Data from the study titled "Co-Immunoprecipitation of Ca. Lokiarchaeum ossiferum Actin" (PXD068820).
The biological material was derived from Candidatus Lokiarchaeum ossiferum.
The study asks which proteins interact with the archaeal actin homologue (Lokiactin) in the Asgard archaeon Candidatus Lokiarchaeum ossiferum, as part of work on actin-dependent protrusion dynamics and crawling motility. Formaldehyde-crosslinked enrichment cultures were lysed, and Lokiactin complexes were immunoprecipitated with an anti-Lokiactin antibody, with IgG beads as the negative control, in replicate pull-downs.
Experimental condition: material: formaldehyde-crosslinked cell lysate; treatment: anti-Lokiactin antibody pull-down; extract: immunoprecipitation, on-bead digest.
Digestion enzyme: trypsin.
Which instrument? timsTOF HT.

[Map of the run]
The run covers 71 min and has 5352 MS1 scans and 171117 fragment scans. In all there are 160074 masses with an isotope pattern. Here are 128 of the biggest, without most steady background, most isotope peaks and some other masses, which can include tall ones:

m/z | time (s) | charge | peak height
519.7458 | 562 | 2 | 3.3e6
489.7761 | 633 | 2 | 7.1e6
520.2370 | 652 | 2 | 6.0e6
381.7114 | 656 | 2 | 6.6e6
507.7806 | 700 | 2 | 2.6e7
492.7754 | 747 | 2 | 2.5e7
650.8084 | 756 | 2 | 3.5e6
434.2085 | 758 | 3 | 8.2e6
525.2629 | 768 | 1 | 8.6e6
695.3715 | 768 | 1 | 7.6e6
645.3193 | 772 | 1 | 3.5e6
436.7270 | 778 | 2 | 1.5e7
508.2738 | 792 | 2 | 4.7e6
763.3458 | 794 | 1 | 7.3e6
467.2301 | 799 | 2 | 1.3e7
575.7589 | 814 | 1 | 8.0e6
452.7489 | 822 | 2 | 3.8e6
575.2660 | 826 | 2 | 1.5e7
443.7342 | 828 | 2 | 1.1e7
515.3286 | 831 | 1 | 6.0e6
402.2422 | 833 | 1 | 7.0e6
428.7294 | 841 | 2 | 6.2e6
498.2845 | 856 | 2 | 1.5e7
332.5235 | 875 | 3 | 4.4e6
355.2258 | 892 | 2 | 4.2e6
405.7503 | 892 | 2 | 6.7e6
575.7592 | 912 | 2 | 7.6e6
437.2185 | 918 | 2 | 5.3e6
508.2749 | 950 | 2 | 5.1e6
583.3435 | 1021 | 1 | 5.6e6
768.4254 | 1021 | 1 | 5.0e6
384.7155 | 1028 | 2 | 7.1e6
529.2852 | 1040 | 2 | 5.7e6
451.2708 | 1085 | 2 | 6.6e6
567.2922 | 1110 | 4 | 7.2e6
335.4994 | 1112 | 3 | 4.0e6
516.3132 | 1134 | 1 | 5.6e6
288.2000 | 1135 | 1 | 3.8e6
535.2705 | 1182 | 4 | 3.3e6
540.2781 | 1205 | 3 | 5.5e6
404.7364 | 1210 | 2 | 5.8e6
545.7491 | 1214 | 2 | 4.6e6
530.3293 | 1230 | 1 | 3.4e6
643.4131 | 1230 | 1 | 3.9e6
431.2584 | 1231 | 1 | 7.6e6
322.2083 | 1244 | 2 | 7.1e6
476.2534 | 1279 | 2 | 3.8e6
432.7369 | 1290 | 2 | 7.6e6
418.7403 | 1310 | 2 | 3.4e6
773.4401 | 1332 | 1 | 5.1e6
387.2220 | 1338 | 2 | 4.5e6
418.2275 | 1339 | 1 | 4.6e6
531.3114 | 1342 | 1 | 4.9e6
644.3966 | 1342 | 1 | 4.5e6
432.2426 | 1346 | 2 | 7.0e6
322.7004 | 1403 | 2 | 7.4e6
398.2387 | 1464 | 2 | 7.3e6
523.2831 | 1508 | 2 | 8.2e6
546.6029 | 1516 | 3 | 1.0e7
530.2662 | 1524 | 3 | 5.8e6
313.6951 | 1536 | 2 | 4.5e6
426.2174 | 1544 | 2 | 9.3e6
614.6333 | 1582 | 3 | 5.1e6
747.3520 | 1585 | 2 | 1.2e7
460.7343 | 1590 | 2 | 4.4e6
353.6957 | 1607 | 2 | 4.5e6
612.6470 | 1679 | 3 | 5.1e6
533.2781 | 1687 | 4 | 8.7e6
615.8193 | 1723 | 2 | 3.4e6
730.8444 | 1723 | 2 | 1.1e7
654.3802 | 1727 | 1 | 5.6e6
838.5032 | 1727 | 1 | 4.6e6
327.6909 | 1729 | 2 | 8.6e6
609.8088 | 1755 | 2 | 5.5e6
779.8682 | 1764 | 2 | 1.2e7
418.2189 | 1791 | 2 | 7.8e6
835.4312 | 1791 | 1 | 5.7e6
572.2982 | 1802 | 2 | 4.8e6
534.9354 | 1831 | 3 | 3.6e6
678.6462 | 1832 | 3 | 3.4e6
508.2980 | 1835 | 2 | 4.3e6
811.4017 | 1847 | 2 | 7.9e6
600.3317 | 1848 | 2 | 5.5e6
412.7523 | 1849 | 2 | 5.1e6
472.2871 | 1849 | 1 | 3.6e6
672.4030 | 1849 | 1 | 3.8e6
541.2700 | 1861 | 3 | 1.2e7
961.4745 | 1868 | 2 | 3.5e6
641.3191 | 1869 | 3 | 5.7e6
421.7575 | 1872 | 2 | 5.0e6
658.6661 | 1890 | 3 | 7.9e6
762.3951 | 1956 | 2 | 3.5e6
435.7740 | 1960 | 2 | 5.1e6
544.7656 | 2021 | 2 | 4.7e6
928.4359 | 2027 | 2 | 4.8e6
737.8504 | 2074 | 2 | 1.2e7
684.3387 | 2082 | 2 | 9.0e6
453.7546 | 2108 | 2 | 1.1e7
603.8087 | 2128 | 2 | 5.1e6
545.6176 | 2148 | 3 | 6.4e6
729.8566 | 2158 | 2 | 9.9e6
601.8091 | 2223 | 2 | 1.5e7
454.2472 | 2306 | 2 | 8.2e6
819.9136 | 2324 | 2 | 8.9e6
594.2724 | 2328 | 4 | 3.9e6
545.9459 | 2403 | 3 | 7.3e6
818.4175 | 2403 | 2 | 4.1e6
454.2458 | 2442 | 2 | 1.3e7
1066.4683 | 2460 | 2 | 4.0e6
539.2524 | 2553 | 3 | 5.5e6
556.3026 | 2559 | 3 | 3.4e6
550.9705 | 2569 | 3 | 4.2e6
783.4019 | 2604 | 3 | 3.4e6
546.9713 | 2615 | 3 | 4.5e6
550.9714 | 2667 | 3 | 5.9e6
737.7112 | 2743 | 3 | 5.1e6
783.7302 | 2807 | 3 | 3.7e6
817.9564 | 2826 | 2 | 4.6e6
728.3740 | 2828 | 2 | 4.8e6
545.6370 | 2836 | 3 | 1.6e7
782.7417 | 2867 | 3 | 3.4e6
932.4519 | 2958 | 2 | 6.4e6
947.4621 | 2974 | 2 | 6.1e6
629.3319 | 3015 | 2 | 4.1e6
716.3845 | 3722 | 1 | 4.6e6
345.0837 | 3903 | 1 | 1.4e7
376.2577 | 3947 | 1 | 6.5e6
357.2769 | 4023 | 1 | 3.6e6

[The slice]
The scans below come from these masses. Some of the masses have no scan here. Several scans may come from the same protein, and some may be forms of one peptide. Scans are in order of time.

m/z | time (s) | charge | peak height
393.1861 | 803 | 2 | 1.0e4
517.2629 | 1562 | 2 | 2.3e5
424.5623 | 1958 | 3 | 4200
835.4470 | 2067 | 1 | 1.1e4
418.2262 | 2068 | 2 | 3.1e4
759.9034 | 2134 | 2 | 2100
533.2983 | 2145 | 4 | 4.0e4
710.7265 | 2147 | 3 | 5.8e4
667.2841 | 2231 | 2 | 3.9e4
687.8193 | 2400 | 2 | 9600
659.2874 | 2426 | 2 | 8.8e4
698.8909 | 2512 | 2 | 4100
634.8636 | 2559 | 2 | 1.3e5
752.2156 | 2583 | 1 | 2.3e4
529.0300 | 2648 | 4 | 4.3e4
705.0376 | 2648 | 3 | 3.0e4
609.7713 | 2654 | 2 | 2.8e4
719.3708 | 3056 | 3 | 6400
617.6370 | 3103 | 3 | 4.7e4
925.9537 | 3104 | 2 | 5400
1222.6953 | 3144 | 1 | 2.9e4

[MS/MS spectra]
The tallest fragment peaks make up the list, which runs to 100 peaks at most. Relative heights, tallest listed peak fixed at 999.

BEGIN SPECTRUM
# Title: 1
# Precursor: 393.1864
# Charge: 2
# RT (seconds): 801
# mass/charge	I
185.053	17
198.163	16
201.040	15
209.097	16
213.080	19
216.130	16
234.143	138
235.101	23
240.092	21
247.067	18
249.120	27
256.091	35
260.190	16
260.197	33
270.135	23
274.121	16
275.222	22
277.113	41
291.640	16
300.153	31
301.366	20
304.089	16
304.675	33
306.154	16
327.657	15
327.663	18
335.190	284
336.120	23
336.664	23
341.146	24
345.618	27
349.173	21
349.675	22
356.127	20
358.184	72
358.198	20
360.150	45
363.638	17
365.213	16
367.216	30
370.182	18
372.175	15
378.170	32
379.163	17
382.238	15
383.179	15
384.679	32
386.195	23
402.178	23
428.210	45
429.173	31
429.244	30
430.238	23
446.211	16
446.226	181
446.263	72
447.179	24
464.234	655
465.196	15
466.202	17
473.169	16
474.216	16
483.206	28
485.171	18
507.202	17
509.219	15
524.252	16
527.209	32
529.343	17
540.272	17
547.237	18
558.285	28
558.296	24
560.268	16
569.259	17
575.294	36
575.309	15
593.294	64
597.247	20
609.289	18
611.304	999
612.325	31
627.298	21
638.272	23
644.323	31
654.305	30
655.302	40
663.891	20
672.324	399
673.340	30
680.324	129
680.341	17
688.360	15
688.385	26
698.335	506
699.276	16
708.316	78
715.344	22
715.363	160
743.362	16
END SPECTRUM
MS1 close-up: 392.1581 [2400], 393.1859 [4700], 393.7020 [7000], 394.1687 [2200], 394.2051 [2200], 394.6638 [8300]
Candidate: SSFETSK, probability 0.80 or none of these, probability 0.20
Annotation: y5 (611.304) | y4 (464.234) | y6 (698.335) | y3 (335.190) | y4-H2O (446.226) | y2 (234.143) | y6-H2O (680.324) | y5-H2O (593.294) | parent-NH3++ (384.679) | y6++ (349.675) | y5++ (306.154) | internal-SFET (465.196)

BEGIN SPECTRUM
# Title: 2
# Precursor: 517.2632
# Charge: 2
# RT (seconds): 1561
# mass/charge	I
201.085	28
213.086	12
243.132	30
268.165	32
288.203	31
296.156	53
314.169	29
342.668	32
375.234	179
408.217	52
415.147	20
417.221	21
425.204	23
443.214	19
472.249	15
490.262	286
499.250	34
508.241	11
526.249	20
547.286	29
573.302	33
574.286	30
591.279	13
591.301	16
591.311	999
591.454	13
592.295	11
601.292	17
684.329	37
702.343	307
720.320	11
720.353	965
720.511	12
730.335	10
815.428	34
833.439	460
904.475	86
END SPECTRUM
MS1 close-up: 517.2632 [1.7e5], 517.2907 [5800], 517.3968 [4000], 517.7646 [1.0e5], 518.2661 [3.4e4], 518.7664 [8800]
Candidate: EALETDSIR, probability 0.99
Annotation: y5 (591.311) | y6 (720.353) | y7 (833.439) | y6-H2O (702.343) | y4 (490.262) | y3 (375.234) | y8 (904.475) | y5++ (296.156) | y7-H2O++ (408.217) | y7-H2O (815.428) | y5-H2O (573.302) | y2 (288.203) | y5-NH3 (574.286) | internal-LE (243.132) | b3 (314.169) | b2 (201.085) | b4-H2O (425.204) | y7++ (417.221) | b5-H2O (526.249) | b4 (443.214) | y4-H2O (472.249)

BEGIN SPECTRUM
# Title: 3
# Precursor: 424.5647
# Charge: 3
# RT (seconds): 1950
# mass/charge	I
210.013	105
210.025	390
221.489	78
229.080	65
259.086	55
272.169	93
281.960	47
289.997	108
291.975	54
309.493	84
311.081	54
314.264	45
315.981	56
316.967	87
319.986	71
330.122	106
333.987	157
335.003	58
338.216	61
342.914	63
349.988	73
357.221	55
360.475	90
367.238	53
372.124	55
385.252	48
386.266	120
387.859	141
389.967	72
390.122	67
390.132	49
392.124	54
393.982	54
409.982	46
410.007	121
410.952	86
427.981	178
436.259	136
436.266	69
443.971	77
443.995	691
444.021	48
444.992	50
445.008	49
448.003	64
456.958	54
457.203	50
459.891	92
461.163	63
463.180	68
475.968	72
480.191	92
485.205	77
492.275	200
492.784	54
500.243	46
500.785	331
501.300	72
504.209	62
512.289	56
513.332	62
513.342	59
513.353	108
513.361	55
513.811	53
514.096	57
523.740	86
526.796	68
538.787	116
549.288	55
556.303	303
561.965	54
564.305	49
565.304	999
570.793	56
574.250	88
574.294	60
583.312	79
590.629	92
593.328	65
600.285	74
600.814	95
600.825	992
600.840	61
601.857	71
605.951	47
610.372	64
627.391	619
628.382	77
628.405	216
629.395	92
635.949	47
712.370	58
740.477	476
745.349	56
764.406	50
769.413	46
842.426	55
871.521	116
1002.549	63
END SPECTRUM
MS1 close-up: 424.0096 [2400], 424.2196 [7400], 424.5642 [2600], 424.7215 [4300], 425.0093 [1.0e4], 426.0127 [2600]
Candidate: AAEEMINKLPR, probability 0.99
Annotation: y9++ (565.304) | y10++ (600.825) | y5 (627.391) | y6 (740.477) | y8++ (500.785) | y9-H2O++ (556.303) | y8-NH3++ (492.275) | y7 (871.521) | y4 (513.353) | y2 (272.169) | y7++ (436.266) | y5-NH3 (610.372) | b10++ (549.288) | internal-EEM-H2O (372.124) | internal-EEM (390.132) | y3 (385.252)

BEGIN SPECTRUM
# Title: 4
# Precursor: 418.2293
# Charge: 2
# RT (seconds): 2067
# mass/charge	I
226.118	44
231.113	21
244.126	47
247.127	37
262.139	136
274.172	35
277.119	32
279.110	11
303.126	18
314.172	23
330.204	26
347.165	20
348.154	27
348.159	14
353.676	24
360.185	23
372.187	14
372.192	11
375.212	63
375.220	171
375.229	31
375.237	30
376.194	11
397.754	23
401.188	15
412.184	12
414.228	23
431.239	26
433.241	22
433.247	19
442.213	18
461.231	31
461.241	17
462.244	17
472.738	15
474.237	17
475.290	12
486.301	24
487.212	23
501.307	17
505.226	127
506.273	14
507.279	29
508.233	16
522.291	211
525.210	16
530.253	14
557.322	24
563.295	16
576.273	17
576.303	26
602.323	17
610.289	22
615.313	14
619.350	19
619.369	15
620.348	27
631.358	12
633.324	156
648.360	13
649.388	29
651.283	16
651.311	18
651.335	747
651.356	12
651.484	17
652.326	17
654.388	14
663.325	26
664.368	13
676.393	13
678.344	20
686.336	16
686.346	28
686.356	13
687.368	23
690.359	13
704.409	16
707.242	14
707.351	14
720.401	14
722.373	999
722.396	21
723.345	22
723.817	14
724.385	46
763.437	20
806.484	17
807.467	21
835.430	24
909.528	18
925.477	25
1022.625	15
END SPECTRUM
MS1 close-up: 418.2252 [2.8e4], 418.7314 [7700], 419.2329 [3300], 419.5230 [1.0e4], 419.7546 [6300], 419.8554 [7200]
Candidate: LAEFLDK, probability 0.99
Annotation: y6 (722.373) | y5 (651.335) | y4 (522.291) | y3 (375.220) | y5-H2O (633.324) | y2 (262.139) | internal-EFLD (505.226) | y2-H2O (244.126) | internal-EF (277.119) | internal-AEF (348.154) | b3 (314.172) | a4 (433.241) | b4 (461.241)

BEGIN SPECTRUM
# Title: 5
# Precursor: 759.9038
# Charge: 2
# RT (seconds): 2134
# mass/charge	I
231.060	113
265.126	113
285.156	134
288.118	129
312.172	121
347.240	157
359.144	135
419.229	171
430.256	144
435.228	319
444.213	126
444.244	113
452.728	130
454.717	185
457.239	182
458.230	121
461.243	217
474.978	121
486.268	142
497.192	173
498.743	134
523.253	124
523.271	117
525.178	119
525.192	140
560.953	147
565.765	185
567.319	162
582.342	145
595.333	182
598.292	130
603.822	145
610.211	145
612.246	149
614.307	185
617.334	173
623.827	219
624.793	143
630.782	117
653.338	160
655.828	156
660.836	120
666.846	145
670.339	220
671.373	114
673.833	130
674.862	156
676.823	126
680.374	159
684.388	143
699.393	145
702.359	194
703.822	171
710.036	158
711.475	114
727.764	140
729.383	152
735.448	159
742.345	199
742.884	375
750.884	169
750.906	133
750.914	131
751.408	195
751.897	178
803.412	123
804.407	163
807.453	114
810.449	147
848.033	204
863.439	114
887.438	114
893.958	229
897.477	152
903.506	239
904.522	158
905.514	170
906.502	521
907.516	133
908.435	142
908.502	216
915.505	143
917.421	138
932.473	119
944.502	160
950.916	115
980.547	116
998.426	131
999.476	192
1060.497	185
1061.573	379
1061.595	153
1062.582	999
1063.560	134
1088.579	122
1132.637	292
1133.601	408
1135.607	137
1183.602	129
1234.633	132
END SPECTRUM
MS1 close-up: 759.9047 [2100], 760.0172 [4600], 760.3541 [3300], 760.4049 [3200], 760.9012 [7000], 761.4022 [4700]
Candidate: no reliable match

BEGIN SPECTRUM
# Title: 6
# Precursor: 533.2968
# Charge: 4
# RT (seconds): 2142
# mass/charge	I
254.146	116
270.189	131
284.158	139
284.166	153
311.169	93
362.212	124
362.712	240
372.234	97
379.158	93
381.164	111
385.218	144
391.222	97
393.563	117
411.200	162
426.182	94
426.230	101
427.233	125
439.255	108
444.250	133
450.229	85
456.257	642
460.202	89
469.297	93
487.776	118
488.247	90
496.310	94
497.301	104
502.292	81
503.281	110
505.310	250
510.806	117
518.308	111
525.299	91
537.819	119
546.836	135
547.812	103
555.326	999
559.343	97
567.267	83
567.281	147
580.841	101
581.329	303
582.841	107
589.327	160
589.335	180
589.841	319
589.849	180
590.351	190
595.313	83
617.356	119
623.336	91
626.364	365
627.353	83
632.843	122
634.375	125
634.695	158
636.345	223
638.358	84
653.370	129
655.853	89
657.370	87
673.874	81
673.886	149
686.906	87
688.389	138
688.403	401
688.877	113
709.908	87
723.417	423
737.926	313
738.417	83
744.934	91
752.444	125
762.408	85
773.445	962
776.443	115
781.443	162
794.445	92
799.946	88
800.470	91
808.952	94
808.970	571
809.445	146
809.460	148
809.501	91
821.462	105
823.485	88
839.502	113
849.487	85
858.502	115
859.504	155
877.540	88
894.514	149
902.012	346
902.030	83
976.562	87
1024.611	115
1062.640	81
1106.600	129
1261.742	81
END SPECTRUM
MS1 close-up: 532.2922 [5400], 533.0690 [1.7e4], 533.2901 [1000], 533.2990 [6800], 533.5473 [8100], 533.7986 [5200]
Candidate: ETPSVAAVIRPTQGPAVATHK, probability 0.99
Annotation: y5 (555.326) | y15++ (773.445) | y4 (456.257) | y16++ (808.970) | y7 (723.417) | y6 (626.364) | y18++ (902.012) | y14++ (737.926) | b6-H2O (567.281) | y3 (385.218) | y13++ (688.389) | y11 (1106.600) | y7++ (362.212) | y17++ (858.502) | y12-NH3++ (623.336) | y16-H2O++ (799.946) | y17-H2O++ (849.487)

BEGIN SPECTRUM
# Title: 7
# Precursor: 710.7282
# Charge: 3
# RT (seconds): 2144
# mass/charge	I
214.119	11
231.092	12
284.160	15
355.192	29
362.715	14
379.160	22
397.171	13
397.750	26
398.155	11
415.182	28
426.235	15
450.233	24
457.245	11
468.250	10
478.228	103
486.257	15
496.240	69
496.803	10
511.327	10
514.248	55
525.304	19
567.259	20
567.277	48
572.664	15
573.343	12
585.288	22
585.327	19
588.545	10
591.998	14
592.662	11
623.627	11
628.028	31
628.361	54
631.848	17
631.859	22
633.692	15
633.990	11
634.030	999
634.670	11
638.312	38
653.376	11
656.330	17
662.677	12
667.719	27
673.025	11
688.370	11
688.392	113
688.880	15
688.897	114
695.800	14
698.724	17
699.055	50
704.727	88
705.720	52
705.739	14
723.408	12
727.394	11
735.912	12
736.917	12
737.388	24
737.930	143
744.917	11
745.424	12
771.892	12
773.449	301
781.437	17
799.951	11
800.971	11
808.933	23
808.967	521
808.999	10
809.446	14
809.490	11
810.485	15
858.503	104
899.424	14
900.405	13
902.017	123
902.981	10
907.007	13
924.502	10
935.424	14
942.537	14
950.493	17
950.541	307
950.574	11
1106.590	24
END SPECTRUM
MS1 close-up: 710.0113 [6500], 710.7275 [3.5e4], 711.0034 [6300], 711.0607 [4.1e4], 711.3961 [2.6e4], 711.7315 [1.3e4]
Same neutral mass as scan 6, at another charge and at about the same time. Recurring here: that scan's y7, y11, y13++, y14++, y15++, y16++, y17++ and y18++.
Candidate: ETPSVAAVIRPTQGPAVATHK, probability 0.99
Annotation: y19+++ (634.030) | y16++ (808.967) | y19++ (950.541) | y15++ (773.449) | y14++ (737.930) | y18++ (902.017) | y13++ isotope (688.897) | y13++ (688.392) | y17++ (858.503) | parent-H2O+++ (704.727) | b5-H2O (496.240) | b5 (514.248) | b6-H2O (567.277) | b7-H2O (638.312) | b4 (415.182) | y11 (1106.590) | b8-H2O (737.388) | b6 (585.288) | internal-PSVAAV (525.304) | y12++ (631.848) | b7 (656.330) | a5 (486.257) | internal-PSV (284.160) | internal-PSVAA (426.235) | b4-H2O (397.171) | y7 (723.408) | y16-H2O++ (799.951)

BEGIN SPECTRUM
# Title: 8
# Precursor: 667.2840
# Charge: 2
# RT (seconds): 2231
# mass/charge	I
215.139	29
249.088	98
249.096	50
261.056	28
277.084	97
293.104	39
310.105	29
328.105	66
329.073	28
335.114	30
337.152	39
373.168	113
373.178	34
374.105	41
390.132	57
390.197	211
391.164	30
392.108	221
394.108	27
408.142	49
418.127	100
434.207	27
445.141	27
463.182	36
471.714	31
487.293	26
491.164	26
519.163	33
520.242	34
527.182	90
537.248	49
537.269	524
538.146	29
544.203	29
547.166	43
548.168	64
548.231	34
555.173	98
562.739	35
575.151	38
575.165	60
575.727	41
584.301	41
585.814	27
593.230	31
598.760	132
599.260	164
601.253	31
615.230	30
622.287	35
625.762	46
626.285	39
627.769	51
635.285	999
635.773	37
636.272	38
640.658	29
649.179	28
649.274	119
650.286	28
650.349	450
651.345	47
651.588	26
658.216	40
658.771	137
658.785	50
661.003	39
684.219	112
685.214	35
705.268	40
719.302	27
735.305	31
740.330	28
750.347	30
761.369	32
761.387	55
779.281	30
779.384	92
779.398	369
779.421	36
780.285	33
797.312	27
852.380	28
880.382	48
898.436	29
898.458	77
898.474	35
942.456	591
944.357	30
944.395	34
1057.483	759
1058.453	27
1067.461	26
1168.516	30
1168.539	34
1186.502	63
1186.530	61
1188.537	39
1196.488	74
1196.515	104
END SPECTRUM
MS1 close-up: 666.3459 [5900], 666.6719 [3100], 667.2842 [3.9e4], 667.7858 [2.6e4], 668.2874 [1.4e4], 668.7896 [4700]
Candidate: M(ox)EDYELFNEK, probability 0.99
Annotation: parent-CH4SO++ (635.285) | y8 (1057.483) | y7 (942.456) | y4 (537.269) | y5 (650.349) | y6 (779.398) | b3 (392.108) | y3 (390.197) | parent-NH3++ (658.771) | y3-NH3 (373.168) | b5 (684.219) | a2 (249.088) | b4 (555.173) | b2 (277.084) | a4 (527.182) | y9 (1186.530) | internal-EDY-H2O (390.132) | y6-H2O (761.387) | internal-EDY (408.142) | b3-H2O (374.105) | y4-NH3 (520.242) | internal-FNE (391.164) | b6-H2O (779.281) | b7 (944.357) | y9-H2O (1168.516) | b6 (797.312)

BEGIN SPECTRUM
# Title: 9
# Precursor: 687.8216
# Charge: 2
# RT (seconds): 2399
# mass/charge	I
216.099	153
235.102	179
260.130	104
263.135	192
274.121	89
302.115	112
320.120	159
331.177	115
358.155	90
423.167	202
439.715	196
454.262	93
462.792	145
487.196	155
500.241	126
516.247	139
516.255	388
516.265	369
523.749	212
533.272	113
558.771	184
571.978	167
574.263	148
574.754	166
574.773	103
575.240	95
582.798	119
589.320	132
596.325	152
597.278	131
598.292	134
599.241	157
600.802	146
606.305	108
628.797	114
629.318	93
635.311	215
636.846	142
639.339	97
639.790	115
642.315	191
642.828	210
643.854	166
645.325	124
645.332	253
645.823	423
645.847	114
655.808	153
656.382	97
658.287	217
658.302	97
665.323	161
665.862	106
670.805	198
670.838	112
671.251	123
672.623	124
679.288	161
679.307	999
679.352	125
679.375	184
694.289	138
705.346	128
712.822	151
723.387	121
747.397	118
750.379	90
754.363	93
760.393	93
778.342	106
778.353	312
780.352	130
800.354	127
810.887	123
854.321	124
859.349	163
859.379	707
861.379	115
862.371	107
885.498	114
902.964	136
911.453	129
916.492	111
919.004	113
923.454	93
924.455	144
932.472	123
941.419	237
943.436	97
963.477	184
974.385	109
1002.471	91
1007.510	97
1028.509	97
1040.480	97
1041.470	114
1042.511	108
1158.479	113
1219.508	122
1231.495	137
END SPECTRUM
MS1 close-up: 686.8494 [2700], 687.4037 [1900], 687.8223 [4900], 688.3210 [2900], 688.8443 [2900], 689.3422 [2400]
Candidate: RMIDFDYVC(cam)R, probability 0.98
Annotation: parent-NH3++ (679.307) | y6 (859.379) | b4 (516.255) | b6 (778.353) | b7 (941.419) | internal-YVC(cam) (423.167) | y5-H2O (694.289) | y4 (597.278) | b5-H2O (645.325) | y7 (974.385) | b8 (1040.480)

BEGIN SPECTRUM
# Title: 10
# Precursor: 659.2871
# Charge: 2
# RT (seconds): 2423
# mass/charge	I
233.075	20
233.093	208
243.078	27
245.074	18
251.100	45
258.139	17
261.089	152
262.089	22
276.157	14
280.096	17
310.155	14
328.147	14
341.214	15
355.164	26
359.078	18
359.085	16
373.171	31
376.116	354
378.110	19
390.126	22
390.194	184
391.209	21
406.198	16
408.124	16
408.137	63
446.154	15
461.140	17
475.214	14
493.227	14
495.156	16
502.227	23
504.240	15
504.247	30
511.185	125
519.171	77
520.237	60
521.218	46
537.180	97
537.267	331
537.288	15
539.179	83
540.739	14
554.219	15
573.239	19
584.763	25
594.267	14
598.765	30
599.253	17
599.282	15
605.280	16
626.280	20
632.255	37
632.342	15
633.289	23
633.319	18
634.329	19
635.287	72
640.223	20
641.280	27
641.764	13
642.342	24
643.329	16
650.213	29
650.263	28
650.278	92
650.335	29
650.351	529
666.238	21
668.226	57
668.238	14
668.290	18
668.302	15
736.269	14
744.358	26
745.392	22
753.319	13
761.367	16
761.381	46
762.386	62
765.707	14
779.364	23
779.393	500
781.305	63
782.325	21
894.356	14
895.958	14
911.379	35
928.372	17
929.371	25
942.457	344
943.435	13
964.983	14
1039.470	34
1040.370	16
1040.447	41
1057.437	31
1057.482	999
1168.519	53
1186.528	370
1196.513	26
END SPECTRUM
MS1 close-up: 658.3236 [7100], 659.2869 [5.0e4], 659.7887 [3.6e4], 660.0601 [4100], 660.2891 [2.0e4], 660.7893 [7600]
Compared with scan 8, this peptide measures about 15.99 Da lighter. Shared peaks include that scan's y3, y4, y5, y6, y7, y8 and y9. Moved by the same mass: that scan's b2 to 261.089, b3 to 376.116, b4 to 539.179, b5 to 668.226, b6 to 781.305.
Candidate: MEDYELFNEK, probability 0.99
Annotation: y8 (1057.482) | y5 (650.351) | y6 (779.393) | y9 (1186.528) | b3 (376.116) | y7 (942.457) | y4 (537.267) | a2 (233.093) | y3 (390.194) | b2 (261.089) | a4 (511.185) | internal-EDYE (537.180) | parent-H2O++ (650.278) | b4 (539.179) | b6 (781.305) | internal-EDY (408.137) | y4-NH3 (520.237) | b5 (668.226) | y9-H2O (1168.519) | y6-H2O (761.381) | y8-NH3 (1040.447) | y8-H2O (1039.470) | y3-NH3 (373.171) | internal-ELFN (504.247) | b5-H2O (650.213) | b2-H2O (243.078) | y9-H2O++ (584.763) | a5 (640.223) | y5-NH3 (633.319) | b7 (928.372) | internal-YEL (406.198) | y5-H2O (632.342) | y2 (276.157)

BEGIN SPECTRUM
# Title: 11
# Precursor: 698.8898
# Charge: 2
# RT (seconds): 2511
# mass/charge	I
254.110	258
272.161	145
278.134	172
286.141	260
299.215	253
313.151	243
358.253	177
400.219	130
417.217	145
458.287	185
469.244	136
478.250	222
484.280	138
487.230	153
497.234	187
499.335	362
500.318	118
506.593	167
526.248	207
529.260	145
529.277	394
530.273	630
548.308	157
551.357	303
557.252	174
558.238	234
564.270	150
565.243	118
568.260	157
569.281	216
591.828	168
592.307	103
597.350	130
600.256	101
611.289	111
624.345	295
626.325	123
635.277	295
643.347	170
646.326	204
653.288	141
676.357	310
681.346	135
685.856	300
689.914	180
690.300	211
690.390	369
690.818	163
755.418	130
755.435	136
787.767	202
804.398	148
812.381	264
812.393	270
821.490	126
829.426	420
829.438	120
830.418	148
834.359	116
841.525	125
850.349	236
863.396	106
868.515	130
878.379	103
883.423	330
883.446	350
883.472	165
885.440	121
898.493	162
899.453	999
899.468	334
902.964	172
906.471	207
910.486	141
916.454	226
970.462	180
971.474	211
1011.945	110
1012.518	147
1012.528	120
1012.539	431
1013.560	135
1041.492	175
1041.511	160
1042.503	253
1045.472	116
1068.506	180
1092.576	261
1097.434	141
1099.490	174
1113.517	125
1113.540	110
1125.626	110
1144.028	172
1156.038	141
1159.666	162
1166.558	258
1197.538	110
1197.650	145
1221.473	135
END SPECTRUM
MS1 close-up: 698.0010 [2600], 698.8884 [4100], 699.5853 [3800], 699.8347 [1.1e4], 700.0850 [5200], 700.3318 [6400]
Candidate: TVAIIAEGIPERQ, probability 0.50 or none of these, probability 0.50
Annotation: y8 (899.453) | y9 (1012.539) | y4 (529.277) | parent-NH3++ (690.390) | b6-H2O (551.357) | y5-H2O (624.345) | b3 (272.161) | b8 (755.435) | b9 (868.515) | y10 (1125.626)

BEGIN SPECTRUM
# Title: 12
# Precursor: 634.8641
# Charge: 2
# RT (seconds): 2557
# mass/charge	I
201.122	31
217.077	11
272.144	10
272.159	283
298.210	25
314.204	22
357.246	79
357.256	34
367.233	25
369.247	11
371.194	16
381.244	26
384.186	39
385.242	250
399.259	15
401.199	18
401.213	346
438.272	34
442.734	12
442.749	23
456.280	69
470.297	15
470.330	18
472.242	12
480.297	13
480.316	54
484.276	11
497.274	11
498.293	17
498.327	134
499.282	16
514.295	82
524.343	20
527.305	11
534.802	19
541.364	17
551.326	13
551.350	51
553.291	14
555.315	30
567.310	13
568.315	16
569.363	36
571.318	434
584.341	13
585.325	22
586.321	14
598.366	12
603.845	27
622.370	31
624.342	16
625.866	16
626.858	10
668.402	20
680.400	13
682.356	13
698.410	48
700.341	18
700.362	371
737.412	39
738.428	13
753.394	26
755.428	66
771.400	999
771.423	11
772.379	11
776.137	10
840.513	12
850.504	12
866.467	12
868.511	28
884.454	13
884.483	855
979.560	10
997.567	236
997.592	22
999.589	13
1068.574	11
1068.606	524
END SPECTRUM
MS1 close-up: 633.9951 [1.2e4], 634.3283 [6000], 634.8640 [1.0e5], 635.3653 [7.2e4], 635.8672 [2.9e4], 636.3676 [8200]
Candidate: TVAIIAEGIPER, probability 0.99
Annotation: y7 (771.400) | y8 (884.483) | y10 (1068.606) | y5 (571.318) | y6 (700.362) | y3 (401.213) | b3 (272.159) | b4 (385.242) | y9 (997.567) | b5 (498.327) | y4 (514.295) | a4 (357.246) | b8 (755.428) | b5-H2O (480.316) | b6-H2O (551.350) | b7 (698.410) | y3-NH3 (384.186) | b8-H2O (737.412) | b6 (569.363) | b2 (201.122) | b9 (868.511) | y7-H2O (753.394) | internal-AII (298.210) | b4-H2O (367.233) | y8++ (442.749) | y10++ (534.802) | a5 (470.330) | y9++ (499.282) | internal-IAEG (371.194) | parent-H2O++ (625.866) | b7-H2O (680.400) | y6-H2O (682.356) | y11++ (584.341) | a9 (840.513) | y8-H2O (866.467) | b9-H2O (850.504) | internal-AIIA (369.247) | y4-NH3 (497.274) | y9-H2O (979.560)

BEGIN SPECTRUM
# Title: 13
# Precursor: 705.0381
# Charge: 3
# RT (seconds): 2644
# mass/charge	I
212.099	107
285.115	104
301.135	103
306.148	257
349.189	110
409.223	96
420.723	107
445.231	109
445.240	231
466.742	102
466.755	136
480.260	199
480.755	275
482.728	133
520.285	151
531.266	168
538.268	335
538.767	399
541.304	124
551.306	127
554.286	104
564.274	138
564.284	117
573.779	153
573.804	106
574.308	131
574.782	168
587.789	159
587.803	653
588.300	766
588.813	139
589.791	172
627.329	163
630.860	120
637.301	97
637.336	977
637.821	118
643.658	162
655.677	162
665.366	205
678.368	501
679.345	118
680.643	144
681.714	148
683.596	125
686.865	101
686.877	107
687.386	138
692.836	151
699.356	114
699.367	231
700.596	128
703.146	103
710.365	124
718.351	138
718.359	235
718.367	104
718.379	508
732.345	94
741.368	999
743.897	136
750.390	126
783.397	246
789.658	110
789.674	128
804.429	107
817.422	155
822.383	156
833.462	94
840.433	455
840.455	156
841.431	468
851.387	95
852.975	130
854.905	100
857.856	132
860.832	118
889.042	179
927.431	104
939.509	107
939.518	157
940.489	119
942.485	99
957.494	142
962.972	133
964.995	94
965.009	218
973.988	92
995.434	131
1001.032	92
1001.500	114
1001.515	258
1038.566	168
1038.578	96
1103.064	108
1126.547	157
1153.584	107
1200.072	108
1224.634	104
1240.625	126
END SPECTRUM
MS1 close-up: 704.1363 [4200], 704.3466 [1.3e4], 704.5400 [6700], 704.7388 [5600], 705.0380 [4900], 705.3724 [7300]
Candidate: LAAERHPNADVVVNFASFR, probability 0.99
Annotation: y6 (741.368) | b12++ (637.336) | b11++ isotope (588.300) | b11++ (587.803) | b6 (678.368) | y7 isotope (841.431) | y7 (840.433) | b10++ isotope (538.767) | b10++ (538.268) | b9++ (480.755) | y4 (480.260) | y5 (627.329) | b15++ (817.422) | b14++ (743.897) | b5 (541.304) | parent-NH3+++ (699.356) | b8++ (445.231) | y7++ (420.723) | y8 (939.509) | y10 (1153.584) | y13++ (718.367) | y11 (1224.634) | b13++ (686.865) | b9-H2O (942.485) | y3 (409.223) | y9 (1038.578) | y17++ (964.995)

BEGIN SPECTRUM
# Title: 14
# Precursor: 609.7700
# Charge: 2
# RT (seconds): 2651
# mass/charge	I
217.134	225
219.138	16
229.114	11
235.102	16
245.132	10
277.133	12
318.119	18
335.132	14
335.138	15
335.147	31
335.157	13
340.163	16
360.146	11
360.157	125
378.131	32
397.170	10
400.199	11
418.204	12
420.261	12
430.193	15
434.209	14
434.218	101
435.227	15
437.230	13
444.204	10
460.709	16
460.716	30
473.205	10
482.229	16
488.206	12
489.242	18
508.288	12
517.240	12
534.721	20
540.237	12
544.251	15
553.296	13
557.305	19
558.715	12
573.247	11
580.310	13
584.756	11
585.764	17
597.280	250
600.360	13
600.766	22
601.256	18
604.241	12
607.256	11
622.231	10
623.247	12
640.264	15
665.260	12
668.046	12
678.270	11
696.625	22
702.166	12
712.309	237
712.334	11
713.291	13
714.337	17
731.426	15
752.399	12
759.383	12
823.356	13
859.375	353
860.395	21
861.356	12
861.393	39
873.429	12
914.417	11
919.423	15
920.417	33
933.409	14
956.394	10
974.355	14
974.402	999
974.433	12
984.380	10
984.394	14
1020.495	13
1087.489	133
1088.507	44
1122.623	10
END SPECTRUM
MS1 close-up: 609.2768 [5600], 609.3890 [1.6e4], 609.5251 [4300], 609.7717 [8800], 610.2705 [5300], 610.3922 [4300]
Compared with scan 9, the neutral mass is about 156.10 Da lighter. The peaks in common include that scan's y4, y6 and y7. Moved by the same mass: that scan's b4 to 360.157 (b3 here).
Candidate: MIDFDYVC(cam)R, probability 0.99
Annotation: y7 (974.402) | y6 (859.375) | y4 (597.280) | y5 (712.309) | a2 (217.134) | y8 (1087.489) | b3 (360.157) | y3 (434.218) | internal-DFD (378.131) | y2 (335.147) | parent-H2O++ (600.766) | y2-NH3 (318.119) | parent-NH3++ (601.256) | y8++ (544.251) | y6++ (430.193) | b5-H2O (604.241) | y7-H2O (956.394) | b2 (245.132)

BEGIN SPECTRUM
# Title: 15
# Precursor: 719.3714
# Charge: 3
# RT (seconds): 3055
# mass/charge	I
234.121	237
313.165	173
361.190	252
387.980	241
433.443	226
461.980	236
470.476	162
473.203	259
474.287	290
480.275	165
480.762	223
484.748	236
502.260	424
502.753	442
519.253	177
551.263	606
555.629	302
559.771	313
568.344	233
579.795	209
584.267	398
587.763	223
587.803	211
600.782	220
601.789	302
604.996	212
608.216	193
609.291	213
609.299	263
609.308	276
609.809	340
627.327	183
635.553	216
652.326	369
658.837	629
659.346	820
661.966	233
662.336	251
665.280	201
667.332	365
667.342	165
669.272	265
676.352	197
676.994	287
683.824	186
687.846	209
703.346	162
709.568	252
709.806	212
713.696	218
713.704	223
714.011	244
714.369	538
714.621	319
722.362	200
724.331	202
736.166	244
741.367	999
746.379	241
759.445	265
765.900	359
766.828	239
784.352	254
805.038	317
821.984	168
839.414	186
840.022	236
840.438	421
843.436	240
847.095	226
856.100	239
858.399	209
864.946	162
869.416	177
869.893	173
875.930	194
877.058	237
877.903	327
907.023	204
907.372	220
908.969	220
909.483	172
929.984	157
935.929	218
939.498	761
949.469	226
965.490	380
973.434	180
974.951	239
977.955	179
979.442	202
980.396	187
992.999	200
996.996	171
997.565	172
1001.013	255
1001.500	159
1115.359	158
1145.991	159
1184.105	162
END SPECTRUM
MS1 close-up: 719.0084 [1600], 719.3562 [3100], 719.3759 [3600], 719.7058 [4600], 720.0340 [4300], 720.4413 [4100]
Candidate: (carb)-LAAERHPNADVVVNFASFR, probability 0.35 or none of these, probability 0.65
Annotation: y6 (741.367) | y8 (939.498) | b12++ (658.837) | b10-NH3++ (551.263) | b9++ (502.260) | y7 (840.438) | b11++ isotope (609.809) | b10++ (559.771) | b11++ (609.308) | b6++ (361.190) | b11-NH3++ (600.782) | b17-H2O++ (908.969) | parent-NH3+++ (713.696) | y6-NH3 (724.331) | y5 (627.327) | y18+++ (667.342) | y15++ (864.946)

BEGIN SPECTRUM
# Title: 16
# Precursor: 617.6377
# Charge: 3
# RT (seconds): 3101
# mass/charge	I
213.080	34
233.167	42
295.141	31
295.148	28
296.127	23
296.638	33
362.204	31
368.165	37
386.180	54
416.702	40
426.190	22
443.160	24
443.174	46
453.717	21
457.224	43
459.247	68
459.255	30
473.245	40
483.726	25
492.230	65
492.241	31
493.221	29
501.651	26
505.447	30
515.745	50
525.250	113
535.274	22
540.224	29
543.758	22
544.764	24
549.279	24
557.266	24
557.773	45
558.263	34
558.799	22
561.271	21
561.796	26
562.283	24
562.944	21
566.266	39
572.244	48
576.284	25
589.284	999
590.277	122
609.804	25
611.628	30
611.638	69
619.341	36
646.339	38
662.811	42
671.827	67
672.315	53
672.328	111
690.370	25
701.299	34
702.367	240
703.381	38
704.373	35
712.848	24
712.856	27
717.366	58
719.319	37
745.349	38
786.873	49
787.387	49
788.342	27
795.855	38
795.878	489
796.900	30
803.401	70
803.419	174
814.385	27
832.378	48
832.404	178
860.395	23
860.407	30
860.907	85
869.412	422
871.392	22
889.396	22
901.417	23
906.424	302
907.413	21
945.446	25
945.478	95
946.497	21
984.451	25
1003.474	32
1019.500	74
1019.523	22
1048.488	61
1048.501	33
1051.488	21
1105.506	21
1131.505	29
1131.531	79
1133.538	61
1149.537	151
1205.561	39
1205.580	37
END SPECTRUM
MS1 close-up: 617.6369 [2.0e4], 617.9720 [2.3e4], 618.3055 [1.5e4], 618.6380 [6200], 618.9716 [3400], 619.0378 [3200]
Candidate: LFTFHADICTLPDTEK, probability 0.99
Annotation: y5 (589.284) | y14++ (795.878) | y15++ (869.412) | y8 (906.424) | y6 (702.367) | b7 (832.404) | y7 (803.419) | b10 (1149.537) | b8 (945.478) | y15-NH3++ (860.907) | b10-H2O (1131.531) | y9 (1019.500) | parent-H2O+++ (611.638) | y12++ (671.827) | y4 (492.230) | b9 (1048.488) | b6 (717.366) | internal-TFH (386.180) | b9-H2O++ (515.745) | y14-H2O++ (786.873) | internal-PDTE (443.174) | a2 (233.167) | y12-H2O++ (662.811) | b8++ (473.245) | b7++ (416.702) | b10-H2O++ (566.266) | b5 (646.339) | y13++ (745.349) | y11 (1205.580) | b3 (362.204) | y15-H2O++ (860.407) | y5++ (295.148) | b7-H2O (814.385) | y8-NH3 (889.396) | y8++ (453.717)

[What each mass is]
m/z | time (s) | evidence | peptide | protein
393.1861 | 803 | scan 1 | SSFETSK (uncertain) | ATP citrate synthase (A0ABY6HJT3), if the peptide is right
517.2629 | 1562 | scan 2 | EALETDSIR | ATP citrate synthase (A0ABY6HJT3)
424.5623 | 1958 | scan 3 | AAEEMINKLPR | Uncharacterized protein (A0ABY6HTU5)
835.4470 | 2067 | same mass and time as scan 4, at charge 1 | LAEFLDK | Uncharacterized protein (A0ABY6HTU5)
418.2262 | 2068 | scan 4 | LAEFLDK | Uncharacterized protein (A0ABY6HTU5)
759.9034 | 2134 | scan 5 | unknown | -
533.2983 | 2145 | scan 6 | ETPSVAAVIRPTQGPAVATHK | ATP citrate synthase (A0ABY6HJT3)
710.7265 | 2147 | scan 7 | ETPSVAAVIRPTQGPAVATHK | ATP citrate synthase (A0ABY6HJT3)
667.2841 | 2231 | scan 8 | M(ox)EDYELFNEK | ATP citrate synthase (A0ABY6HJT3)
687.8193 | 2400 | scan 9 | RMIDFDYVC(cam)R | ATP citrate synthase (A0ABY6HJT3)
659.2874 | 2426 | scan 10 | MEDYELFNEK | ATP citrate synthase (A0ABY6HJT3)
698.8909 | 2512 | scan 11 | TVAIIAEGIPERQ (uncertain) | ATP citrate synthase (A0ABY6HJT3), if the peptide is right
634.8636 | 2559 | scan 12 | TVAIIAEGIPER | ATP citrate synthase (A0ABY6HJT3)
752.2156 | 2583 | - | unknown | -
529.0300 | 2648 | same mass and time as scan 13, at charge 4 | LAAERHPNADVVVNFASFR | ATP citrate synthase (A0ABY6HJT3)
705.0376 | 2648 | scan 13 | LAAERHPNADVVVNFASFR | ATP citrate synthase (A0ABY6HJT3)
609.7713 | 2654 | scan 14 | MIDFDYVC(cam)R | ATP citrate synthase (A0ABY6HJT3)
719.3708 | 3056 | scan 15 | (carb)-LAAERHPNADVVVNFASFR (only a guess) | ATP citrate synthase (A0ABY6HJT3), if the peptide is right
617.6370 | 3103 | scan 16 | LFTFHADICTLPDTEK | ALB of Bos taurus, a contaminant
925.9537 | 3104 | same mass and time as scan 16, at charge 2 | LFTFHADICTLPDTEK | ALB of Bos taurus, a contaminant
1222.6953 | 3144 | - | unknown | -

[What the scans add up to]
- Scans 2, 6, 7, 8, 9, 10, 12, 13 and 14: 7 peptides of ATP citrate synthase (NEF87_000072, A0ABY6HJT3). These scans cover residues 1-10, 25-34, 36-56, 74-92 and 100-120 of its 610 residues. Scans 1, 11 and 15 may belong here too.
- Scans 3 and 4: 2 peptides of Uncharacterized protein (NEF87_002057, A0ABY6HTU5). These scans cover residues 34-40 and 45-55 of its 76 residues.